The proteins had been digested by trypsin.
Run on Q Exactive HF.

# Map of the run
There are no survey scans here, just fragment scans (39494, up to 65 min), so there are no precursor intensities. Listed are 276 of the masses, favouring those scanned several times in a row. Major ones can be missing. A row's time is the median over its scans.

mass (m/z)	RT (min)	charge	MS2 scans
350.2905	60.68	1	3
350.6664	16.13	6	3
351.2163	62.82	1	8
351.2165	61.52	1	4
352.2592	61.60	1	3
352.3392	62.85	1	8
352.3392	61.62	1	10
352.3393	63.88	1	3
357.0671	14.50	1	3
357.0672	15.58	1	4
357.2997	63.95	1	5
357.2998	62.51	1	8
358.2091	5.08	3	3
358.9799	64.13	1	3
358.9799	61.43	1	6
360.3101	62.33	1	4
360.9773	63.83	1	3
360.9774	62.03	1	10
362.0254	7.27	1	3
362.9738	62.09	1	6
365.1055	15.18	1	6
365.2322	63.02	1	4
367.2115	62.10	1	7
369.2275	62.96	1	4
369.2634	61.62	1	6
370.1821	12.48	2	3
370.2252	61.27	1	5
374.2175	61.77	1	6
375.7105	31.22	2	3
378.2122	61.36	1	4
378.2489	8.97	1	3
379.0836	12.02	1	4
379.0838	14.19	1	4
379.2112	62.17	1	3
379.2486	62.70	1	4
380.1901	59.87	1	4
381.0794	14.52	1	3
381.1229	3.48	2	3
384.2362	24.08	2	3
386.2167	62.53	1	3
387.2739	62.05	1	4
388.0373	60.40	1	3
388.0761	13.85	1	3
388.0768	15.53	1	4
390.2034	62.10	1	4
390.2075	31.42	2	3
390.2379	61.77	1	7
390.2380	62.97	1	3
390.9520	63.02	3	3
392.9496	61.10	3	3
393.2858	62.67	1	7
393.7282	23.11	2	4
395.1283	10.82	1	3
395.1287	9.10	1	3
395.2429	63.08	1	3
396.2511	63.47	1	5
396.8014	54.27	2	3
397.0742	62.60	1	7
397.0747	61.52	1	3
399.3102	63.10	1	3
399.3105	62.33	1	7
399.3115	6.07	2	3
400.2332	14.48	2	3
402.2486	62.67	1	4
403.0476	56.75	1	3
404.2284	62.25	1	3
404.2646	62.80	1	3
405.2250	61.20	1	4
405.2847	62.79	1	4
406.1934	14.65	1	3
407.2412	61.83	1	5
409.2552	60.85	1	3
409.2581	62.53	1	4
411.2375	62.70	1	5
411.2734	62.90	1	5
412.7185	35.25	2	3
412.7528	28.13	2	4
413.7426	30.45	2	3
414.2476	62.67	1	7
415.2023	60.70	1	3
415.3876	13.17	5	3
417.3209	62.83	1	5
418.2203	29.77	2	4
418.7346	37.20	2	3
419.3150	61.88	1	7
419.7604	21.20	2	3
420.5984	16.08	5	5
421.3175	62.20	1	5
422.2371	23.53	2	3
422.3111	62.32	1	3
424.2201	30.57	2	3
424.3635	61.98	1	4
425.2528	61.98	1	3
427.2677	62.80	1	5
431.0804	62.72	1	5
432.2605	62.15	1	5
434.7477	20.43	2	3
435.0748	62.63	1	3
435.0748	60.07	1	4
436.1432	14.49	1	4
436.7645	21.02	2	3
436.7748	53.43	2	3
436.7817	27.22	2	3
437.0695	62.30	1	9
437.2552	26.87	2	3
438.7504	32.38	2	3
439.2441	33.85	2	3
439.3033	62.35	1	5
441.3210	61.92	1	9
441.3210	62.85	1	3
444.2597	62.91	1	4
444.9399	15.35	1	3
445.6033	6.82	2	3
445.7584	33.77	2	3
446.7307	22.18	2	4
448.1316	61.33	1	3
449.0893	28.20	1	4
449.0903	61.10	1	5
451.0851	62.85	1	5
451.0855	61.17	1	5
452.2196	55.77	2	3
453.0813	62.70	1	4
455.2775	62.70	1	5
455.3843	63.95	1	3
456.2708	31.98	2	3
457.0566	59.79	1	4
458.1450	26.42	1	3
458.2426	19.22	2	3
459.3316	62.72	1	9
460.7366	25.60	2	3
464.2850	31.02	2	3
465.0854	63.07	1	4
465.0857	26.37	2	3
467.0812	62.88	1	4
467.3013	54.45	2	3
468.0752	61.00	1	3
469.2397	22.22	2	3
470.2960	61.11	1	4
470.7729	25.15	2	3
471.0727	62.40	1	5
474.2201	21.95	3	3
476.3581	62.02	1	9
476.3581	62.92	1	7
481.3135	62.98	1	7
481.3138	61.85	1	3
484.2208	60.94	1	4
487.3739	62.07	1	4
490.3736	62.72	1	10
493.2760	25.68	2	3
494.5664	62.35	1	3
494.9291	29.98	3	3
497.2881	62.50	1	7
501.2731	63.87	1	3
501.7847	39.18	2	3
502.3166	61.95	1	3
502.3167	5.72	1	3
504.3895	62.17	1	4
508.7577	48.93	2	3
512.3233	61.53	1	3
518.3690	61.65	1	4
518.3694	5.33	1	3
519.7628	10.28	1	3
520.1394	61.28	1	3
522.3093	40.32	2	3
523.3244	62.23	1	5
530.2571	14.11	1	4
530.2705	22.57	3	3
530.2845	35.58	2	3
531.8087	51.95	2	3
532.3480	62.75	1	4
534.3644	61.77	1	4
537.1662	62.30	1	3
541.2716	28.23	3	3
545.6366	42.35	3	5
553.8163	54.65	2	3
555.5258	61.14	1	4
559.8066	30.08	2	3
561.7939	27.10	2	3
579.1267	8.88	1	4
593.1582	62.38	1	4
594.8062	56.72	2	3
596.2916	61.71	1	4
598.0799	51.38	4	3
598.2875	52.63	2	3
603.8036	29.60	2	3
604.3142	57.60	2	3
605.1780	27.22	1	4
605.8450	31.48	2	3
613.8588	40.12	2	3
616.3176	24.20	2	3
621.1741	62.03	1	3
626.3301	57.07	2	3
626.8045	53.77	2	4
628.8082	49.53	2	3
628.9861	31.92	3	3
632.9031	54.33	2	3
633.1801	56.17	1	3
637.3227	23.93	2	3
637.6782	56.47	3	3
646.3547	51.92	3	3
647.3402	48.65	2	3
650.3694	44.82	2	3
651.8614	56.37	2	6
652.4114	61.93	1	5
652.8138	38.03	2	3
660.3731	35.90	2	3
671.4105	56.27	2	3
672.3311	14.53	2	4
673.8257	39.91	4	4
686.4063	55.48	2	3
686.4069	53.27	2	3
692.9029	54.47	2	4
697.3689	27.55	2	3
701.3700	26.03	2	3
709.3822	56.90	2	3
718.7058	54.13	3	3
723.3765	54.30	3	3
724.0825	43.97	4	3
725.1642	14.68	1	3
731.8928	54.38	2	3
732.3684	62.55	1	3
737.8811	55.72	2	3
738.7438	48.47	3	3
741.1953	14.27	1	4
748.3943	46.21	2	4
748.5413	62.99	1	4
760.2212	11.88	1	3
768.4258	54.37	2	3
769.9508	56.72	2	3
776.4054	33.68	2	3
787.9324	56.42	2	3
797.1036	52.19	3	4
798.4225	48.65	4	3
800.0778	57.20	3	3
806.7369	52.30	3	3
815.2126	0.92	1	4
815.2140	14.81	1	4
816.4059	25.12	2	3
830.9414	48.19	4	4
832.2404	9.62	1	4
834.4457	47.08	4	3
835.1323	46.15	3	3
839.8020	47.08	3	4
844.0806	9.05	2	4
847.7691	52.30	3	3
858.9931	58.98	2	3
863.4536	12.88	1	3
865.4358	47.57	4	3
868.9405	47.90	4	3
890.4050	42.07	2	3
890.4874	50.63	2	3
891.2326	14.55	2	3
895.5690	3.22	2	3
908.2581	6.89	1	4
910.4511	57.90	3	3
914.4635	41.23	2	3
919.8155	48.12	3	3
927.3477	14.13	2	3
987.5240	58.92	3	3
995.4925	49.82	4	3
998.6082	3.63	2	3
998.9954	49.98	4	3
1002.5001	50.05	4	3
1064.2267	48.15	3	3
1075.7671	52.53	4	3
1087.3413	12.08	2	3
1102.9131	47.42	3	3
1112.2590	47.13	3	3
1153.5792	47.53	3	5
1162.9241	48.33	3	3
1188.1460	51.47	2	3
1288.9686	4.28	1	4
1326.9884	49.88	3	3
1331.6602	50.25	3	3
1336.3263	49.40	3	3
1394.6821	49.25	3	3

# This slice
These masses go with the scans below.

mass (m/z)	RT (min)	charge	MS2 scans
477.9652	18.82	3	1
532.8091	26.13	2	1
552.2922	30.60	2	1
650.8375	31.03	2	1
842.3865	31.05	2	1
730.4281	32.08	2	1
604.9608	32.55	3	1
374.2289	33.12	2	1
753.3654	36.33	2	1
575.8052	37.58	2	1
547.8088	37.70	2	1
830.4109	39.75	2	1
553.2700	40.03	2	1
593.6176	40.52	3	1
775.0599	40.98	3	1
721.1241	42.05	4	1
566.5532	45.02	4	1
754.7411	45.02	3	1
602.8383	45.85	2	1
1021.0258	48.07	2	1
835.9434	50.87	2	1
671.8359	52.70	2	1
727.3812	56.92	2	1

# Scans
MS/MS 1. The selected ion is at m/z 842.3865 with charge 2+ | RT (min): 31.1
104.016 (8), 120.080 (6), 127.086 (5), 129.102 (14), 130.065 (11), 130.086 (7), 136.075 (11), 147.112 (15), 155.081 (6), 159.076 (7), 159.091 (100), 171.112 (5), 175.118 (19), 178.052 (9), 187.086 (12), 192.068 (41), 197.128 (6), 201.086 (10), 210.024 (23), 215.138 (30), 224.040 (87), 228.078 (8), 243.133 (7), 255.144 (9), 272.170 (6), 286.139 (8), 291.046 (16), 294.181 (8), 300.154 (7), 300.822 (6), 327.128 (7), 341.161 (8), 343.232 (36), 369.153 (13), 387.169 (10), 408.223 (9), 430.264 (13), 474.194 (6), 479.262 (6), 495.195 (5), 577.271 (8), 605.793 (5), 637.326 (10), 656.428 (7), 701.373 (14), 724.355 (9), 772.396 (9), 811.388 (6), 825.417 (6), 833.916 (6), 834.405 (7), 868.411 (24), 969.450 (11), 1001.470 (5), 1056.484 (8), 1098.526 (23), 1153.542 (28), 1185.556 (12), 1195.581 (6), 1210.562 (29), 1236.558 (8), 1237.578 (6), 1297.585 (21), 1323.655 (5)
Leading candidate: EAWSGPSTGSSGTANFK
Reliability: almost certain, 99%
Annotation:
* 120.080 = immonium F
* 129.102 = y1-H2O
* 130.086 = y1-NH3
* 147.112 = y1
* 159.091 = immonium W
* 201.086 = b2
* 286.139 = int(PST)
* 294.181 = y2
* 369.153 = b3-H2O
* 387.169 = b3
* 408.223 = y3
* 474.194 = b4
* 479.262 = y4
* 577.271 = y12++
* 605.793 = y13++
* 637.326 = y6
* 724.355 = y7
* 811.388 = y8
* 868.411 = y9
* 969.450 = y10
* 1056.484 = y11
* 1153.542 = y12
* 1210.562 = y13
* 1297.585 = y14

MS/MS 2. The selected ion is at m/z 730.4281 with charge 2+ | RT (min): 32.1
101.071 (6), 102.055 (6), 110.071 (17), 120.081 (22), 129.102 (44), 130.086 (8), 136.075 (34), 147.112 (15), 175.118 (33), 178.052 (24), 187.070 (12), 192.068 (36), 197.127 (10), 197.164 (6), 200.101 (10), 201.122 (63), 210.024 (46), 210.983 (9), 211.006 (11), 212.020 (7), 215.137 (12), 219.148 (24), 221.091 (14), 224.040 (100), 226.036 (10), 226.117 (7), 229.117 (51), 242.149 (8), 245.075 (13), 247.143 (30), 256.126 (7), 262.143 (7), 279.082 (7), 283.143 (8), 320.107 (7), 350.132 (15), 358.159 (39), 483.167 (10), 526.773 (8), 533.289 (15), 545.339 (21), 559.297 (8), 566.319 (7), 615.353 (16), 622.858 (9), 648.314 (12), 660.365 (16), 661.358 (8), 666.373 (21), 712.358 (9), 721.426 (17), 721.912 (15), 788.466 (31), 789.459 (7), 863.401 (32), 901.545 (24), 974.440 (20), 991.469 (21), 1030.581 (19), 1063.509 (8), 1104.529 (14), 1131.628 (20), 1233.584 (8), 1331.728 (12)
Leading candidate: KSLTEIKDVLASR
Reliability: almost certain, 99%
Annotation:
* 102.055 = immonium E
* 175.118 = y1
* 545.339 = y5
* 559.297 = b5
* 566.319 = y10++
* 622.858 = y11++
* 660.365 = y6
* 666.373 = y12++
* 721.426 = prec-H2O++
* 721.912 = prec-NH3++
* 788.466 = y7
* 901.545 = y8
* 1030.581 = y9
* 1131.628 = y10
* 1331.728 = y12
Probably mixed in: DLEIQSQDGTLDK, charge 2, m/z 731.36; its peaks: y1 147.112, b2 229.117, b3 358.159, y5 533.289, y6 648.314, y8 863.401, y9 991.469, y11 1233.584

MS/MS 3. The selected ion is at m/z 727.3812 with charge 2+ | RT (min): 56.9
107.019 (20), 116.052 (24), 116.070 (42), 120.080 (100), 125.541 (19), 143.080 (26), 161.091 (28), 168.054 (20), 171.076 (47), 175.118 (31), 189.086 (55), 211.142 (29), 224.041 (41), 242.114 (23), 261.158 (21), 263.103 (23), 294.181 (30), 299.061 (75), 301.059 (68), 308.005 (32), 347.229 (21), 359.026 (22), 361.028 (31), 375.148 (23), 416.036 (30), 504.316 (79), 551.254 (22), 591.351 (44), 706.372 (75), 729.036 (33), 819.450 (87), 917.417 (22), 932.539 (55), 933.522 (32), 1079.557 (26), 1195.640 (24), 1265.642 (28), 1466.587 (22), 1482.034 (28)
Leading candidate: STADFLIDSPLFK
Reliability: almost certain, 99%
Annotation:
* 120.080 = immonium F
* 161.091 = a2
* 171.076 = b2-H2O
* 189.086 = b2
* 211.142 = int(PL)
* 242.114 = b3-H2O
* 261.158 = int(FL)
* 263.103 = int(DF)
* 294.181 = y2
* 375.148 = b4
* 504.316 = y4
* 591.351 = y5
* 706.372 = y6
* 819.450 = y7
* 932.539 = y8

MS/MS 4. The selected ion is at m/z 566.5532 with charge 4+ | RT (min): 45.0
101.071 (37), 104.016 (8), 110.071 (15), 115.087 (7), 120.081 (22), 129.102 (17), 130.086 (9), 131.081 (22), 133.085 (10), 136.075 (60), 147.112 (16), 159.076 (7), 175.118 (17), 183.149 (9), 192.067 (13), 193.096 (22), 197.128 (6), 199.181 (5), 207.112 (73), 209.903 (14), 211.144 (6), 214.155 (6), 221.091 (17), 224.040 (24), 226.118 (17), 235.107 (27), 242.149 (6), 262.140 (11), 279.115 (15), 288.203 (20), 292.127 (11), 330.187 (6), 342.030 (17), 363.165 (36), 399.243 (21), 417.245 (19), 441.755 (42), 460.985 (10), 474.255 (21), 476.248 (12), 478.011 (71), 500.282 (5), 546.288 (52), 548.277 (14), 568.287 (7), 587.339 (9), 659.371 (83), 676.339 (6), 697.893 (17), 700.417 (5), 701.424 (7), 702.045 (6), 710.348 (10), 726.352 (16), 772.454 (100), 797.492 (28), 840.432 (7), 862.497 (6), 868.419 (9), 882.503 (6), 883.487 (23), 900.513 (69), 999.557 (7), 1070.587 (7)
Leading candidate: SAQRPADAAPQVAHFVQLLDK selected as M+1
Reliability: highly likely, 85%
Annotation:
* 101.071 = immonium Q
* 110.071 = immonium H
* 120.081 = immonium F
* 129.102 = y1-H2O
* 130.086 = y1-NH3
* 131.081 = a2
* 147.112 = y1
* 159.076 = b2
* 262.140 = y2
* 500.282 = y8++
* 659.371 = y18+++
* 697.893 = y12++
* 702.045 = y19+++
* 726.352 = b7
* 840.432 = a9
* 862.497 = y7
* 868.419 = b9
* 999.557 = y8
* 1070.587 = y9

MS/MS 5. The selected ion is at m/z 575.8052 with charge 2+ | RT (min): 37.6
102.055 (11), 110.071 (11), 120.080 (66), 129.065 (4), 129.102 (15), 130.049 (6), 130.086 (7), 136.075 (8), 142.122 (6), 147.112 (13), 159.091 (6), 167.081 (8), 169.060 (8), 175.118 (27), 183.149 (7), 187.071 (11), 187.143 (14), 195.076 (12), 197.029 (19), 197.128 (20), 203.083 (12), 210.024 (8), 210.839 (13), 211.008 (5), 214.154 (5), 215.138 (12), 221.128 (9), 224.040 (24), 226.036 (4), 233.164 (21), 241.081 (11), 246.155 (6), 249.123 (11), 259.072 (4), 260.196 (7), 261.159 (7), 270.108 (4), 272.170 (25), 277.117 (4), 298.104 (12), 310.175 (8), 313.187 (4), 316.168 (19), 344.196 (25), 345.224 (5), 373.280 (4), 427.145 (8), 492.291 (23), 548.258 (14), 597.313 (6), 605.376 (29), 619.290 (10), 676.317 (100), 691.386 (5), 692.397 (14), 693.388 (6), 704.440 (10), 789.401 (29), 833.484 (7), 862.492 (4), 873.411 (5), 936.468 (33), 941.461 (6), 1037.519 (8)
Leading candidate: ITFIGAGNMAR
Reliability: almost certain, 99%
Annotation:
* 120.080 = immonium F
* 129.065 = int(GA)
* 175.118 = y1
* 187.143 = a2
* 197.128 = b2-H2O
* 203.083 = int(MA)
* 215.138 = b2
* 221.128 = int(TF-CO)
* 233.164 = int(FI-CO)
* 246.155 = y2
* 249.123 = int(TF)
* 261.159 = int(FI)
* 344.196 = b3-H2O
* 548.258 = y5
* 619.290 = y6
* 676.317 = y7
* 789.401 = y8
* 936.468 = y9
* 1037.519 = y10

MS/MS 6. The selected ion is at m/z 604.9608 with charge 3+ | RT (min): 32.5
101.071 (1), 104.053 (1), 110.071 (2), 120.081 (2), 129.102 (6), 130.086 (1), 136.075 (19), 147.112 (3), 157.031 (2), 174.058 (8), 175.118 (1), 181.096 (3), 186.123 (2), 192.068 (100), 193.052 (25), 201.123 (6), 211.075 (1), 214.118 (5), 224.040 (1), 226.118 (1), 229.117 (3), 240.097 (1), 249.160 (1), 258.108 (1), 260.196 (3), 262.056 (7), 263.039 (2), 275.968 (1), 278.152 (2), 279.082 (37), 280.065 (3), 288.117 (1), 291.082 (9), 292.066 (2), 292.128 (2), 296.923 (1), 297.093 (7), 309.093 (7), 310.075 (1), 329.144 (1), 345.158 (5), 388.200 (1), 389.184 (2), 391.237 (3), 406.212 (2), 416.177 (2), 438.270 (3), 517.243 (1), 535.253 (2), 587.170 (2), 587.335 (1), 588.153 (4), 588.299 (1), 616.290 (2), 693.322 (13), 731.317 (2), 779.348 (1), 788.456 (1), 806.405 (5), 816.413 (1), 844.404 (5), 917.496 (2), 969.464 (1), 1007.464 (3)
Leading candidate: VEGSKDDLYLSAEQMK
Reliability: almost certain, 99%
Annotation:
* 101.071 = immonium Q
* 104.053 = immonium M
* 129.102 = y1-H2O
* 130.086 = y1-NH3
* 136.075 = immonium Y
* 147.112 = y1
* 201.123 = a2
* 229.117 = b2
* 278.152 = y2
* 288.117 = int(SAE)
* 329.144 = int(AEQ)
* 388.200 = y3-H2O
* 389.184 = y3-NH3
* 406.212 = y3
* 416.177 = int(SAEQ)
* 517.243 = y4-H2O
* 535.253 = y4
* 588.299 = a6
* 616.290 = b6
* 693.322 = y6
* 731.317 = b7
* 806.405 = y7
* 816.413 = a8
* 844.404 = b8
* 969.464 = y8
* 1007.464 = b9

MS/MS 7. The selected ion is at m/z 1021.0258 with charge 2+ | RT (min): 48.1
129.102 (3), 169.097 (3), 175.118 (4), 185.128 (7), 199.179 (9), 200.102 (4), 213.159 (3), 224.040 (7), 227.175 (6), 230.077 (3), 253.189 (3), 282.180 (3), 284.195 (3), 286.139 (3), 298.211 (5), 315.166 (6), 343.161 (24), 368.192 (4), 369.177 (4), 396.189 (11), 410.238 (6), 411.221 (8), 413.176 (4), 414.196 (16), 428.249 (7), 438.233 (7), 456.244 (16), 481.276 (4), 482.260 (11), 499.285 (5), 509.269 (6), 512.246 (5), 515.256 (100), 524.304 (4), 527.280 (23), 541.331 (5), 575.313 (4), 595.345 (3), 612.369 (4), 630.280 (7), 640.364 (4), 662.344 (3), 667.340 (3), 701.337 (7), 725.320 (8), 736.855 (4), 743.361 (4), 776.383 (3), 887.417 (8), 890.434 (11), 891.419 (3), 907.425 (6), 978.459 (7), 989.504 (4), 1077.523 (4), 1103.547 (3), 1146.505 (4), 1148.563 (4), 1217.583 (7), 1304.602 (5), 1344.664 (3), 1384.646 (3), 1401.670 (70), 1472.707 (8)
Leading candidate: ILGGDLAPSGGNVFLDPNER
Reliability: almost certain, 99%
Annotation:
* 169.097 = int(AP)
* 175.118 = y1
* 185.128 = int(LA)
* 199.179 = a2
* 227.175 = b2
* 230.077 = int(GGD)
* 282.180 = int(LAP)
* 284.195 = b3
* 286.139 = int(GDL)
* 343.161 = int(LGGD)
* 413.176 = int(PSGGN)
* 428.249 = a5
* 438.233 = b5-H2O
* 456.244 = b5
* 512.246 = int(PSGGNV)
* 515.256 = y4
* 612.369 = a7
* 630.280 = y5
* 640.364 = b7
* 701.337 = y13++
* 736.855 = y14++
* 743.361 = y6
* 890.434 = y7
* 989.504 = y8
* 1103.547 = y9
* 1217.583 = y11
* 1384.646 = y13-NH3
* 1401.670 = y13
* 1472.707 = y14

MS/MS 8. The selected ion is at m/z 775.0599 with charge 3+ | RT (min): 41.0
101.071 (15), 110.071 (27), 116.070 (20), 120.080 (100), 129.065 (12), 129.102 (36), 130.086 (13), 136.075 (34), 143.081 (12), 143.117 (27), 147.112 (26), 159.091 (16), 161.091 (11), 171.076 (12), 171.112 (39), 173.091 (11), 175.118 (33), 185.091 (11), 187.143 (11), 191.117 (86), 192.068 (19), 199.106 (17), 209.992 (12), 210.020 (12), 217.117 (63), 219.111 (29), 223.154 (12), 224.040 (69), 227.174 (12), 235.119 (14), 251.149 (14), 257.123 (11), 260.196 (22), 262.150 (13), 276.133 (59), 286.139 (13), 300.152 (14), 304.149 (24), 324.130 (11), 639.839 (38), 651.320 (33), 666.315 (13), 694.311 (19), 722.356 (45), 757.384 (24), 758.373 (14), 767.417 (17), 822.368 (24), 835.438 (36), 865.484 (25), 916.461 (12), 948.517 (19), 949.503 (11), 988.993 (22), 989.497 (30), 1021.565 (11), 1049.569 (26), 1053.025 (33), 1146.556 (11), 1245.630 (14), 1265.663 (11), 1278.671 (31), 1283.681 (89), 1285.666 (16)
Leading candidate: AFGAGAEADHLPHTLLAGNAFSR
Reliability: almost certain, 99%
Annotation:
* 101.071 = int(GA-CO)
* 110.071 = immonium H
* 120.080 = immonium F
* 129.065 = int(GA)
* 175.118 = y1
* 191.117 = a2
* 219.111 = b2
* 223.154 = int(HL-CO)
* 227.174 = int(LL)
* 235.119 = int(PH)
* 251.149 = int(HL)
* 257.123 = int(GAGA)
* 262.150 = y2
* 276.133 = b3
* 324.130 = int(ADH)
* 651.320 = y6
* 722.356 = y7
* 767.417 = y14++
* 835.438 = y8
* 916.461 = y17-NH3++
* 948.517 = y9
* 988.993 = y19++
* 989.497 = y19++ M+1
* 1049.569 = y10
* 1053.025 = y21++
* 1265.663 = y12-H2O
* 1283.681 = y12

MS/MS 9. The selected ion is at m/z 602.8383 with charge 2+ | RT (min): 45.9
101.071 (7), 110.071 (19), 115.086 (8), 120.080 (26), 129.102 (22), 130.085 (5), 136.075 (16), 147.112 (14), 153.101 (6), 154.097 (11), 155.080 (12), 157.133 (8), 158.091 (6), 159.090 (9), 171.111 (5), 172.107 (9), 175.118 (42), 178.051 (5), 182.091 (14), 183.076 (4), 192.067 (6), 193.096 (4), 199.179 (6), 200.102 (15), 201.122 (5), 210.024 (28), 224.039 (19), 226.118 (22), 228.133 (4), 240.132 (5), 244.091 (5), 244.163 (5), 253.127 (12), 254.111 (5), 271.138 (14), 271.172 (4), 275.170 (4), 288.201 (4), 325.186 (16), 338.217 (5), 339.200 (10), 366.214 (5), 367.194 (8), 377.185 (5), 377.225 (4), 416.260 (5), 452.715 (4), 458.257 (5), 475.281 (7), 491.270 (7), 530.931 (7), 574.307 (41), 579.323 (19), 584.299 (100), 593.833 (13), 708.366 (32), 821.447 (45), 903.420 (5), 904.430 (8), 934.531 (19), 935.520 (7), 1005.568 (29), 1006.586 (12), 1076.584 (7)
Leading candidate: QAAILEYLQR
Reliability: almost certain, 98%
Annotation:
* 101.071 = a1
* 136.075 = immonium Y
* 158.091 = y1-NH3
* 172.107 = a2
* 175.118 = y1
* 182.091 = b2-H2O
* 183.076 = b2-NH3
* 200.102 = b2
* 253.127 = b3-H2O
* 254.111 = b3-NH3
* 271.138 = b3
* 366.214 = b4-H2O
* 367.194 = b4-NH3
* 416.260 = y3
* 579.323 = y4
* 593.833 = prec-H2O++
* 708.366 = y5
* 821.447 = y6
* 934.531 = y7
* 1005.568 = y8

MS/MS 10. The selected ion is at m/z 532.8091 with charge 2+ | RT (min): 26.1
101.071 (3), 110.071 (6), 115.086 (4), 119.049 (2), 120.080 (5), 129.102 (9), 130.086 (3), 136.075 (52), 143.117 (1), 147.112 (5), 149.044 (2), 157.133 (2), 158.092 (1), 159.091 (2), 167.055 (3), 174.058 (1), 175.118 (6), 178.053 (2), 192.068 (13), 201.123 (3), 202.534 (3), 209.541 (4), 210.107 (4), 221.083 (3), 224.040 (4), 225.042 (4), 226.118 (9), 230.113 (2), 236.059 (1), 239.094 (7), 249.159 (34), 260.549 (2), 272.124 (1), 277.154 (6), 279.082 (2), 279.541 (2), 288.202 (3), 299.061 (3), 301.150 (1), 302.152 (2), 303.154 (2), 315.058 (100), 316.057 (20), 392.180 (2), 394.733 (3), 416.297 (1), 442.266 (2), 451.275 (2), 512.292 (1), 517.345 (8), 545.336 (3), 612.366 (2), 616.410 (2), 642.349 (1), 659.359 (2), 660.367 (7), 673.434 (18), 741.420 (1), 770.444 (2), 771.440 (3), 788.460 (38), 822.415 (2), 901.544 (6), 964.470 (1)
Leading candidate: YLDGVTIRK
Reliability: almost certain, 99%
Annotation:
* 129.102 = y1-H2O
* 130.086 = y1-NH3
* 136.075 = immonium Y
* 147.112 = y1
* 201.123 = int(VT)
* 249.159 = a2
* 272.124 = int(DGV)
* 277.154 = b2
* 392.180 = b3
* 394.733 = y7++
* 416.297 = y3
* 442.266 = y8-H2O++
* 451.275 = y8++
* 517.345 = y4
* 616.410 = y5
* 673.434 = y6
* 770.444 = y7-H2O
* 771.440 = y7-NH3
* 788.460 = y7
* 901.544 = y8

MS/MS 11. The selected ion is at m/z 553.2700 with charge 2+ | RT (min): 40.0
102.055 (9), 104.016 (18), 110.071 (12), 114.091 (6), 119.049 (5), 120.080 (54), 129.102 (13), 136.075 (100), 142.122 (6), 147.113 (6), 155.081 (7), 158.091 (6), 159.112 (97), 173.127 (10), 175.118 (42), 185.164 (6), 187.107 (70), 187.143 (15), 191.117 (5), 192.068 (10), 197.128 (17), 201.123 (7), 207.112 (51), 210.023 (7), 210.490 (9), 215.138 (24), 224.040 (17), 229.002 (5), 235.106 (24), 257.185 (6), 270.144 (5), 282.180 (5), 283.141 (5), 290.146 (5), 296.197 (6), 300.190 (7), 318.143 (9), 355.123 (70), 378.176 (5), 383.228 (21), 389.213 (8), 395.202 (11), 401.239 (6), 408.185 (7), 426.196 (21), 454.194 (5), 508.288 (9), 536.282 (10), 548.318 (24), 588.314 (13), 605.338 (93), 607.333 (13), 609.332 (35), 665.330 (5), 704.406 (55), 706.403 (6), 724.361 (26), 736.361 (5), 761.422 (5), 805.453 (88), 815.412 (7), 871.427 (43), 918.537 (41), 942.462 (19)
Leading candidate: YAFDTLGYR
Reliability: almost certain, 99%
Annotation:
* 120.080 = immonium F
* 136.075 = immonium Y
* 158.091 = y1-NH3
* 175.118 = y1
* 207.112 = a2
* 235.106 = b2
* 378.176 = y3-NH3
* 395.202 = y3
* 508.288 = y4
* 609.332 = y5
* 724.361 = y6
* 871.427 = y7
* 942.462 = y8
Probably mixed in: SVITVGPYLR, charge 2, m/z 552.82; its peaks: b2 187.107, b3 300.190, b4 401.239, y4 548.318, y5 605.338, y6 704.406, y7 805.453, y8 918.537

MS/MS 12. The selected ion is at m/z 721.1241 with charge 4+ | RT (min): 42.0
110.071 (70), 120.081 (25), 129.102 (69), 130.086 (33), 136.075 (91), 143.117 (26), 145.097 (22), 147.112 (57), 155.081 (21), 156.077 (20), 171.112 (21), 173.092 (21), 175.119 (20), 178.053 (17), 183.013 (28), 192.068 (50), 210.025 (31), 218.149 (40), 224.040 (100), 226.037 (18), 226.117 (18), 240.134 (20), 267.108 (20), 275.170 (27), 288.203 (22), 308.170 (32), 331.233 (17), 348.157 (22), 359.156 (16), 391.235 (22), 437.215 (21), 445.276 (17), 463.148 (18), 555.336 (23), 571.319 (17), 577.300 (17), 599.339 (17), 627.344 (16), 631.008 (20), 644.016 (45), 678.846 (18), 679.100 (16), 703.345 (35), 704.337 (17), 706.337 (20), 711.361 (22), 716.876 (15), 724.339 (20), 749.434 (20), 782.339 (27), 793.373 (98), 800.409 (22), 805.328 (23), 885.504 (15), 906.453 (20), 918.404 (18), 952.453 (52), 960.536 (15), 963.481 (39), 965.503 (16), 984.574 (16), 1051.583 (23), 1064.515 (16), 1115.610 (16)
Leading candidate: VAHEC[+71.0371]ILDIRPLKEETGISEMDIAK
Reliability: highly likely, 90%
Annotation:
* 110.071 = immonium H
* 129.102 = y1-H2O
* 130.086 = y1-NH3
* 143.117 = a2
* 147.112 = y1
* 171.112 = b2
* 218.149 = y2
* 308.170 = b3
* 331.233 = y3
* 437.215 = b4
* 463.148 = int(SEMD)
* 577.300 = y5
* 644.016 = y17+++
* 706.337 = y6
* 716.876 = prec-NH3++++
* 724.339 = b6
* 793.373 = y7
* 906.453 = y8
* 952.453 = b8
* 963.481 = y9
* 965.503 = y17++
* 1064.515 = y10

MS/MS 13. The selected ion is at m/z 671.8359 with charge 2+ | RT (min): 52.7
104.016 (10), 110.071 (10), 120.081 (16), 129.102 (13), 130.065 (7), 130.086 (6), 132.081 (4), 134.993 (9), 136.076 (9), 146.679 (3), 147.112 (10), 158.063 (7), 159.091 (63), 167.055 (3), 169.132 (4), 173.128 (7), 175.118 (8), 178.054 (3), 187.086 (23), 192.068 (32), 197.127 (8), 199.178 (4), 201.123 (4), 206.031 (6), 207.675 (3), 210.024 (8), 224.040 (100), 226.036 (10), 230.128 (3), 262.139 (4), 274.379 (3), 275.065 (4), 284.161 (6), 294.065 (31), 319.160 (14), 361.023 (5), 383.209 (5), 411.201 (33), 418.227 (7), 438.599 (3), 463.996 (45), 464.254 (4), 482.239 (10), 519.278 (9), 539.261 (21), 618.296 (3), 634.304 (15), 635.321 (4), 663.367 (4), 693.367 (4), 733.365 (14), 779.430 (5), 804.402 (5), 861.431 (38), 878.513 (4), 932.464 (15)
Leading candidate: [-17.0265]-QLWAGAVDTVGDK
Reliability: almost certain, 99%
Annotation:
* 129.102 = y1-H2O
* 130.086 = y1-NH3
* 147.112 = y1
* 159.091 = immonium W
* 197.127 = a2
* 262.139 = y2
* 319.160 = y3
* 383.209 = a3
* 411.201 = b3
* 418.227 = y4
* 482.239 = b4
* 519.278 = y5
* 539.261 = b5
* 634.304 = y6
* 733.365 = y7
* 804.402 = y8
* 861.431 = y9
* 932.464 = y10

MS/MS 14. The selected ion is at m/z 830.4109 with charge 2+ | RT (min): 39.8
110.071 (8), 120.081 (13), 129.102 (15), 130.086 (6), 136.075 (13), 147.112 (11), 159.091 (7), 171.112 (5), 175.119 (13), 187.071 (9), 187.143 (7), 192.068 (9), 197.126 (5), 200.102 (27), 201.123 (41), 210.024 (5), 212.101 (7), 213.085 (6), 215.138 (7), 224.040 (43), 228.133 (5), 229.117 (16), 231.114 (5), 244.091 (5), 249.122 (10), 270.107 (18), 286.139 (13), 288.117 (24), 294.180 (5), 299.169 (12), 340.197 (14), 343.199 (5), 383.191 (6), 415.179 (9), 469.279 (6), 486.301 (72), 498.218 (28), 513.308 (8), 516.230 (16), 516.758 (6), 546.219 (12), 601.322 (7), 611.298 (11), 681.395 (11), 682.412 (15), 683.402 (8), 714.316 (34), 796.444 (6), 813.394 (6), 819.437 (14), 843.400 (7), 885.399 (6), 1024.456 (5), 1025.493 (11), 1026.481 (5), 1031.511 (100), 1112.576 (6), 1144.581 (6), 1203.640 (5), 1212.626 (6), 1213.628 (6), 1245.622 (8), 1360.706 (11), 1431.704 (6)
Leading candidate: DIGETIPDAFDPNKK
Reliability: almost certain, 99%
Annotation:
* 120.081 = immonium F
* 129.102 = y1-H2O
* 130.086 = y1-NH3
* 147.112 = y1
* 171.112 = int(IG)
* 187.071 = int(GE)
* 187.143 = int(TI-CO)
* 197.126 = int(TI-H2O)
* 201.123 = a2
* 212.101 = int(PN)
* 213.085 = int(PD)
* 215.138 = int(TI)
* 229.117 = b2
* 270.107 = int(GET-H2O)
* 286.139 = b3
* 288.117 = int(GET)
* 340.197 = int(PNK)
* 415.179 = b4
* 469.279 = y4-NH3
* 486.301 = y4
* 498.218 = b5-H2O
* 516.230 = b5
* 546.219 = int(PDAFD)
* 601.322 = y5
* 611.298 = b6-H2O
* 819.437 = y7
* 1031.511 = y9
* 1144.581 = y10
* 1431.704 = y13

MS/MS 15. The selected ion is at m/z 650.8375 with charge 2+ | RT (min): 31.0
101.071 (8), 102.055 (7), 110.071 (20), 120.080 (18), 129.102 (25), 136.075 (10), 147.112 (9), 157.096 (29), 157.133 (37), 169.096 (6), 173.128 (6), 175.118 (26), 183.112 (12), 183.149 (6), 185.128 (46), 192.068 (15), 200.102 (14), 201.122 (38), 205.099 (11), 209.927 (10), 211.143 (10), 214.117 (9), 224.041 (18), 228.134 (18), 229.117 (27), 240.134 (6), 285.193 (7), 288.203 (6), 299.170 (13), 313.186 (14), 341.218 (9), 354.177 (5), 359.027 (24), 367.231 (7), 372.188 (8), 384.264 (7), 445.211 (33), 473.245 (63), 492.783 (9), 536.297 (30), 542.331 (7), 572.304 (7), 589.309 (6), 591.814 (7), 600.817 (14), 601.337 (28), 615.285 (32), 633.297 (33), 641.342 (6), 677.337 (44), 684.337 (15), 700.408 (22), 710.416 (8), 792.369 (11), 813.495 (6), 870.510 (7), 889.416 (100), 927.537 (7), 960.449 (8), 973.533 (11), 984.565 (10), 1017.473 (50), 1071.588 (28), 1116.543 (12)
Leading candidate: ALVGAPDGSQMVR
Reliability: almost certain, 99%
Annotation:
* 101.071 = immonium Q
* 157.133 = a2
* 175.118 = y1
* 185.128 = b2
* 228.134 = int(VGA)
* 341.218 = b4
* 445.211 = y8++
* 677.337 = y6
* 792.369 = y7
* 889.416 = y8
* 960.449 = y9
* 1017.473 = y10
* 1116.543 = y11

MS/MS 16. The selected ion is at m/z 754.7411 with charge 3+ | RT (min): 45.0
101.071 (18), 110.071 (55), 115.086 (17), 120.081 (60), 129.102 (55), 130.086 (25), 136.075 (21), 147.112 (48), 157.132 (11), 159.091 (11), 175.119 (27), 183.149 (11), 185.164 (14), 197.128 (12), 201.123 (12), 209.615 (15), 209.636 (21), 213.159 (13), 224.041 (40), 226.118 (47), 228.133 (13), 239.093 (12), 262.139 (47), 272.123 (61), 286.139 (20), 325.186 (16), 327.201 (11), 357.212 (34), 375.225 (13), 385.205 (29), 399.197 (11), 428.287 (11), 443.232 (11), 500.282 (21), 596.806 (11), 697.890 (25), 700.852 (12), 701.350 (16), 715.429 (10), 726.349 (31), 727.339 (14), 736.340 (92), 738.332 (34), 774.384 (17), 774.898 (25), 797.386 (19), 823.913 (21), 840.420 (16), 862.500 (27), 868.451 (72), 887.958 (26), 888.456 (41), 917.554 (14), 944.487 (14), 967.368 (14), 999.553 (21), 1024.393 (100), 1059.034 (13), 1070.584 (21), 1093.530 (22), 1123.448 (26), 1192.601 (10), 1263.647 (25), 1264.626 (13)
Leading candidate: SAQRPADAAPQVAHFVQLLDK
Reliability: almost certain, 99%
Annotation:
* 101.071 = immonium Q
* 110.071 = immonium H
* 120.081 = immonium F
* 129.102 = y1-H2O
* 130.086 = y1-NH3
* 147.112 = y1
* 262.139 = y2
* 325.186 = int(PQV)
* 357.212 = y3-H2O
* 375.225 = y3
* 399.197 = b8++
* 443.232 = b4
* 500.282 = y8++
* 596.806 = b12++
* 697.890 = y12++
* 700.852 = b14++
* 701.350 = b14++ M+1
* 715.429 = y6
* 726.349 = b7
* 774.384 = b15++
* 797.386 = b8
* 823.913 = b16++
* 862.500 = y7
* 887.958 = b17++
* 888.456 = b17++ M+1
* 944.487 = b18++
* 999.553 = y8
* 1070.584 = y9
* 1093.530 = b11
* 1192.601 = b12
* 1263.647 = b13

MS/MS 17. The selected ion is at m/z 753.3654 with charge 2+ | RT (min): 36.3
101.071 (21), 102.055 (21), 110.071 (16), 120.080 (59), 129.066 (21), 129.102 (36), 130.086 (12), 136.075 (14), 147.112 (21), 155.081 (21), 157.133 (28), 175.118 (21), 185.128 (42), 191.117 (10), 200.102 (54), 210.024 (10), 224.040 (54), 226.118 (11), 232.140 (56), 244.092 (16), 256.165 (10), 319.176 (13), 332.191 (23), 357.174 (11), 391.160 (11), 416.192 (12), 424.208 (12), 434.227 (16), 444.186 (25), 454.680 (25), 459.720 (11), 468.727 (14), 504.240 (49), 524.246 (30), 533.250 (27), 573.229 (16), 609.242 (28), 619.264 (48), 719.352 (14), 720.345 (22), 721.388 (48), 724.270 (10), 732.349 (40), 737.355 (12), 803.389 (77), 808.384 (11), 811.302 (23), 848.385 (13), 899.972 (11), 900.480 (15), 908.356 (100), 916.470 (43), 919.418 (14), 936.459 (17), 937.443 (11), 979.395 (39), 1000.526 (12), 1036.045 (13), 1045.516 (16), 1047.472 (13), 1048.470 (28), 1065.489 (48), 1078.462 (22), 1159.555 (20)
Leading candidate: GAAFNEIAIDGDNAK
Reliability: almost certain, 99%
Annotation:
* 101.071 = a2
* 102.055 = immonium E
* 120.080 = immonium F
* 129.066 = b2
* 129.102 = y1-H2O
* 130.086 = y1-NH3
* 147.112 = y1
* 200.102 = b3
* 332.191 = y3
* 357.174 = int(NEI)
* 391.160 = int(FNE)
* 444.186 = b5-NH3
* 504.240 = y5
* 573.229 = b6-NH3
* 619.264 = y6
* 732.349 = y7
* 803.389 = y8
* 916.470 = y9
* 1045.516 = y10
* 1159.555 = y11

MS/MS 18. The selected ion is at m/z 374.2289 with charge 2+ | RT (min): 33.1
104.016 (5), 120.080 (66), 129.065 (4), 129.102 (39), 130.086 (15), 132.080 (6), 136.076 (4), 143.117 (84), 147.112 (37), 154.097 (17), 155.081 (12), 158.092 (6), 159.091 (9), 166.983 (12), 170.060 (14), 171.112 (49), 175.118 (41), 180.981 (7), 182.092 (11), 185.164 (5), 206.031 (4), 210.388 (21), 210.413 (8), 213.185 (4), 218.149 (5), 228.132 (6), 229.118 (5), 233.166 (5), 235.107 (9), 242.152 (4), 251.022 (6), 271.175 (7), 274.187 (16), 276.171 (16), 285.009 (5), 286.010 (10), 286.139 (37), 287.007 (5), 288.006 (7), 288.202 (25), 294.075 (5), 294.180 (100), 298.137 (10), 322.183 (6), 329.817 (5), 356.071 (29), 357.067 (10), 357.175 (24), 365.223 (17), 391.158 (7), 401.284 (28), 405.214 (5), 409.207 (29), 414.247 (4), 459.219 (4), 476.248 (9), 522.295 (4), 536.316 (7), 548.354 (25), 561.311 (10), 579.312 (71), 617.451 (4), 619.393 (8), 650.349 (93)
Leading candidate: AGAFLIR
Reliability: more likely than not, 80%
Annotation:
* 120.080 = immonium F
* 129.065 = b2
* 158.092 = y1-NH3
* 175.118 = y1
* 182.092 = b3-H2O
* 271.175 = y2-NH3
* 288.202 = y2
* 365.223 = prec-H2O++
* 401.284 = y3
* 548.354 = y4
* 619.393 = y5

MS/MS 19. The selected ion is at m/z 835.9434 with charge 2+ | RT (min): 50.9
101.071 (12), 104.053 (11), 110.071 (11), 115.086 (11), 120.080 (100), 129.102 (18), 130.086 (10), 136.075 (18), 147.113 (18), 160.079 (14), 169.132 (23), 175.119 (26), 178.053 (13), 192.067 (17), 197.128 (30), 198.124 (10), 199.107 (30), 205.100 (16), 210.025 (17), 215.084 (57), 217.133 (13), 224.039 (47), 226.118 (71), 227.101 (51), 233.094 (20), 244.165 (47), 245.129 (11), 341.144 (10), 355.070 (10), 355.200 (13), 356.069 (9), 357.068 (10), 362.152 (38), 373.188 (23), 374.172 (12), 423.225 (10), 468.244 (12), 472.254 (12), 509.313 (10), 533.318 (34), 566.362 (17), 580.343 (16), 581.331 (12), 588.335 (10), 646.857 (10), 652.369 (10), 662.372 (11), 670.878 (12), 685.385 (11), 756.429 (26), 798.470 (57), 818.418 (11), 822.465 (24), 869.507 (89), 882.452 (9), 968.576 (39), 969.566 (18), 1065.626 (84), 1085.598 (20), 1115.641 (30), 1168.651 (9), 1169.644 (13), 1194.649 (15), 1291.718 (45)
Leading candidate: MTFPEPVIAQAIEPK
Reliability: almost certain, 99%
Annotation:
* 101.071 = immonium Q
* 104.053 = immonium M
* 120.080 = immonium F
* 129.102 = y1-H2O
* 130.086 = y1-NH3
* 147.113 = y1
* 169.132 = int(PV-CO)
* 197.128 = int(PV)
* 199.107 = int(PE-CO)
* 205.100 = a2
* 215.084 = b2-H2O
* 217.133 = int(FP-CO)
* 227.101 = int(PE)
* 233.094 = b2
* 244.165 = y2
* 245.129 = int(FP)
* 355.200 = y3-H2O
* 362.152 = b3-H2O
* 374.172 = int(FPE)
* 423.225 = int(PEPV)
* 533.318 = y10++
* 580.343 = int(PVIAQA)
* 685.385 = y6
* 756.429 = y7
* 869.507 = y8
* 968.576 = y9
* 1065.626 = y10
* 1291.718 = y12

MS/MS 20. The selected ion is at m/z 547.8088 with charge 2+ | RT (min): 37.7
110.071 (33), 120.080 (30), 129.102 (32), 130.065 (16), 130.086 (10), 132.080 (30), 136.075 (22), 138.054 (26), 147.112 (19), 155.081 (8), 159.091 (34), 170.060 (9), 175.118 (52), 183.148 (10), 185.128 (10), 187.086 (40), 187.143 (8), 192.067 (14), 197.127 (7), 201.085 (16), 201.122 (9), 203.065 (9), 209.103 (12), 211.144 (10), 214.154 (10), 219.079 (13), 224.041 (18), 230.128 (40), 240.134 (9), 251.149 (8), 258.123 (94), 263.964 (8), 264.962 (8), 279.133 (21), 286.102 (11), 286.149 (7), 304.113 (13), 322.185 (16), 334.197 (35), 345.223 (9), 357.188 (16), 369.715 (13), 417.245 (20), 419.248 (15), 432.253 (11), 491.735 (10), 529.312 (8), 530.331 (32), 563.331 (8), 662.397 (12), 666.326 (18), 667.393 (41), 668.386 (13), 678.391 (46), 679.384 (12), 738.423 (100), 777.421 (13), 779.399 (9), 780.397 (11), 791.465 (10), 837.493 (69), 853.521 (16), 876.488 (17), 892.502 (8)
Leading candidate: AWVAHLLER
Reliability: almost certain, 99%
Annotation:
* 110.071 = immonium H
* 159.091 = immonium W
* 175.118 = y1
* 209.103 = int(AH)
* 230.128 = a2
* 251.149 = int(HL)
* 258.123 = b2
* 286.149 = y2-H2O
* 322.185 = int(AHL)
* 334.197 = y5++
* 357.188 = b3
* 369.715 = y6++
* 417.245 = y3
* 419.248 = y7++
* 530.331 = y4
* 667.393 = y5
* 738.423 = y6
* 837.493 = y7
Probably mixed in: AM[+15.9949]VDVFLQR, charge 2, m/z 547.79; its peaks: b2 219.079, y4 563.331, y5 662.397, y6 777.421, y7 876.488

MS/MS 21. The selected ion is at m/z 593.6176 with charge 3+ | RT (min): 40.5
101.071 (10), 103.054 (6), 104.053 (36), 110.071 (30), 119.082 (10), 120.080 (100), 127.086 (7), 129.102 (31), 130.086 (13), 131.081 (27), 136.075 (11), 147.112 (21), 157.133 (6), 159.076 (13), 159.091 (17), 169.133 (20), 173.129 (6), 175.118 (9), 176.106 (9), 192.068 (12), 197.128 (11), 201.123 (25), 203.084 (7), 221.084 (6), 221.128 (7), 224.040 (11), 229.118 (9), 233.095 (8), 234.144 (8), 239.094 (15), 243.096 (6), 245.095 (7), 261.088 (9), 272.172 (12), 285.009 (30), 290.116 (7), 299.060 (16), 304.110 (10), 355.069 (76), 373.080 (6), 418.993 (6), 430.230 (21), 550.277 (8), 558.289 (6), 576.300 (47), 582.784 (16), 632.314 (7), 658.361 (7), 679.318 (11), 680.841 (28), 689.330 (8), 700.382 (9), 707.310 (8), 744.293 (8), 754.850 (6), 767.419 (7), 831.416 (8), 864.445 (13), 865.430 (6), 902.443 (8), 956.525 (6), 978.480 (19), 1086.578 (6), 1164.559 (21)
Leading candidate: SAMEPVWNGKEFMPR
Reliability: almost certain, 99%
Annotation:
* 104.053 = immonium M
* 120.080 = immonium F
* 131.081 = a2
* 159.076 = b2
* 159.091 = immonium W
* 175.118 = y1
* 272.172 = y2
* 290.116 = b3
* 550.277 = y4
* 582.784 = y9++
* 632.314 = y10++
* 679.318 = y5
* 680.841 = y11++
* 864.445 = y7
* 978.480 = y8
* 1164.559 = y9

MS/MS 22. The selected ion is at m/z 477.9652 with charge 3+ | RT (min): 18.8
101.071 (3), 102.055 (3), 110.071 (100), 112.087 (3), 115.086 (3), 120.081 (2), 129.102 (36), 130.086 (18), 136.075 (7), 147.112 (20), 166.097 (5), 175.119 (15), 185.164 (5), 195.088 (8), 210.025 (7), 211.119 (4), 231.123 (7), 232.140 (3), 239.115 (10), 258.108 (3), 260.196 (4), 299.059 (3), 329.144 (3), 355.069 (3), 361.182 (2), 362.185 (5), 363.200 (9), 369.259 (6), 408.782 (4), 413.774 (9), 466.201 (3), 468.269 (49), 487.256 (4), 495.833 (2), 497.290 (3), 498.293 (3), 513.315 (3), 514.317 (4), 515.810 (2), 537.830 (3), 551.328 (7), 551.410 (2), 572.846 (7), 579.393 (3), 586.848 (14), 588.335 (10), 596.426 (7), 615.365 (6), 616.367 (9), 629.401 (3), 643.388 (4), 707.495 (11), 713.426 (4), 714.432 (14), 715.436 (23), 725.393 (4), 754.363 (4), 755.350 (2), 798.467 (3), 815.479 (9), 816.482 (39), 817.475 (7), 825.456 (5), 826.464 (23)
Leading candidate: VLRPLKHGEAALK
Reliability: almost certain, 99%
Annotation:
* 102.055 = immonium E
* 110.071 = immonium H
* 112.087 = immonium R-NH3
* 129.102 = y1-H2O
* 130.086 = y1-NH3
* 147.112 = y1
* 185.164 = a2
* 258.108 = int(GEA)
* 260.196 = y2
* 329.144 = int(GEAA)
* 363.200 = y7++
* 369.259 = b3
* 413.774 = b7-H2O++
* 515.810 = b9++
* 551.328 = b10++
* 579.393 = b5
* 586.848 = b11++
* 588.335 = y6
* 643.388 = b12++
* 707.495 = b6
* 725.393 = y7

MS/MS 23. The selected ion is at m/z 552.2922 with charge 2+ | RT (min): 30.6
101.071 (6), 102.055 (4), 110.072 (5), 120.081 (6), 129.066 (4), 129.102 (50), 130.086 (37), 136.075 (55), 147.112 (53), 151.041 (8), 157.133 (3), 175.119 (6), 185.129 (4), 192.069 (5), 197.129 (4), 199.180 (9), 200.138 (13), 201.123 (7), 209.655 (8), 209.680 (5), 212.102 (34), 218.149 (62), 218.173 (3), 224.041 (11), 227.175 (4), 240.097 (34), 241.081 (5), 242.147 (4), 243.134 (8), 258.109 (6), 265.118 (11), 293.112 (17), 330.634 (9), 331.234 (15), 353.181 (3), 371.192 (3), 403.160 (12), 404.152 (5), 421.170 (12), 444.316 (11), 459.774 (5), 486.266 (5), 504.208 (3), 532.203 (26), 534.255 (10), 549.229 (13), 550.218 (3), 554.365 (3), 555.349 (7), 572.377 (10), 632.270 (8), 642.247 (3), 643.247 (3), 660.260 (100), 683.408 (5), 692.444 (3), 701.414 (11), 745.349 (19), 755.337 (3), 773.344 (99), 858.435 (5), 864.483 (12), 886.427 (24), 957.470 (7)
Leading candidate: NPDFDALLAK
Reliability: less likely, 35%
Annotation:
* 120.081 = immonium F
* 129.102 = y1-H2O
* 130.086 = y1-NH3
* 147.112 = y1
* 157.133 = int(AL-CO)
* 185.129 = int(AL)
* 199.180 = int(LL-CO)
* 200.138 = y2-H2O
* 201.123 = y2-NH3
* 212.102 = b2
* 218.149 = y2
* 227.175 = int(LL)
* 331.234 = y3
* 444.316 = y4
* 486.266 = y9-H2O++
* 632.270 = a6
* 642.247 = b6-H2O
* 660.260 = b6
* 745.349 = a7
* 755.337 = b7-H2O
* 773.344 = b7
* 858.435 = a8
* 886.427 = b8
* 957.470 = b9

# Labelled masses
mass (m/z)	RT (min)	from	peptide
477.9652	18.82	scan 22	VLRPLKHGEAALK
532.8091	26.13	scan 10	YLDGVTIRK
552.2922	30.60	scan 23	NPDFDALLAK (only a guess)
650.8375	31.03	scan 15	ALVGAPDGSQMVR
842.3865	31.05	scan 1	EAWSGPSTGSSGTANFK
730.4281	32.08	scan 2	KSLTEIKDVLASR
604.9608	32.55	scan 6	VEGSKDDLYLSAEQMK
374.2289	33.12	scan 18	AGAFLIR (uncertain)
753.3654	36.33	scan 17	GAAFNEIAIDGDNAK
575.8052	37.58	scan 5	ITFIGAGNMAR
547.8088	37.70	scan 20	AWVAHLLER
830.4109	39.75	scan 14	DIGETIPDAFDPNKK
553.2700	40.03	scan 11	YAFDTLGYR
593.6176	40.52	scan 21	SAMEPVWNGKEFMPR
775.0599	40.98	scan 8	AFGAGAEADHLPHTLLAGNAFSR
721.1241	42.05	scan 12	VAHEC[+71.0371]ILDIRPLKEETGISEMDIAK
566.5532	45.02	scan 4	SAQRPADAAPQVAHFVQLLDK selected as M+1
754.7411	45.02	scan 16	SAQRPADAAPQVAHFVQLLDK
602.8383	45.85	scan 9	QAAILEYLQR
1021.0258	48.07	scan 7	ILGGDLAPSGGNVFLDPNER
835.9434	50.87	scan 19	MTFPEPVIAQAIEPK
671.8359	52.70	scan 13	[-17.0265]-QLWAGAVDTVGDK
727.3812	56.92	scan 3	STADFLIDSPLFK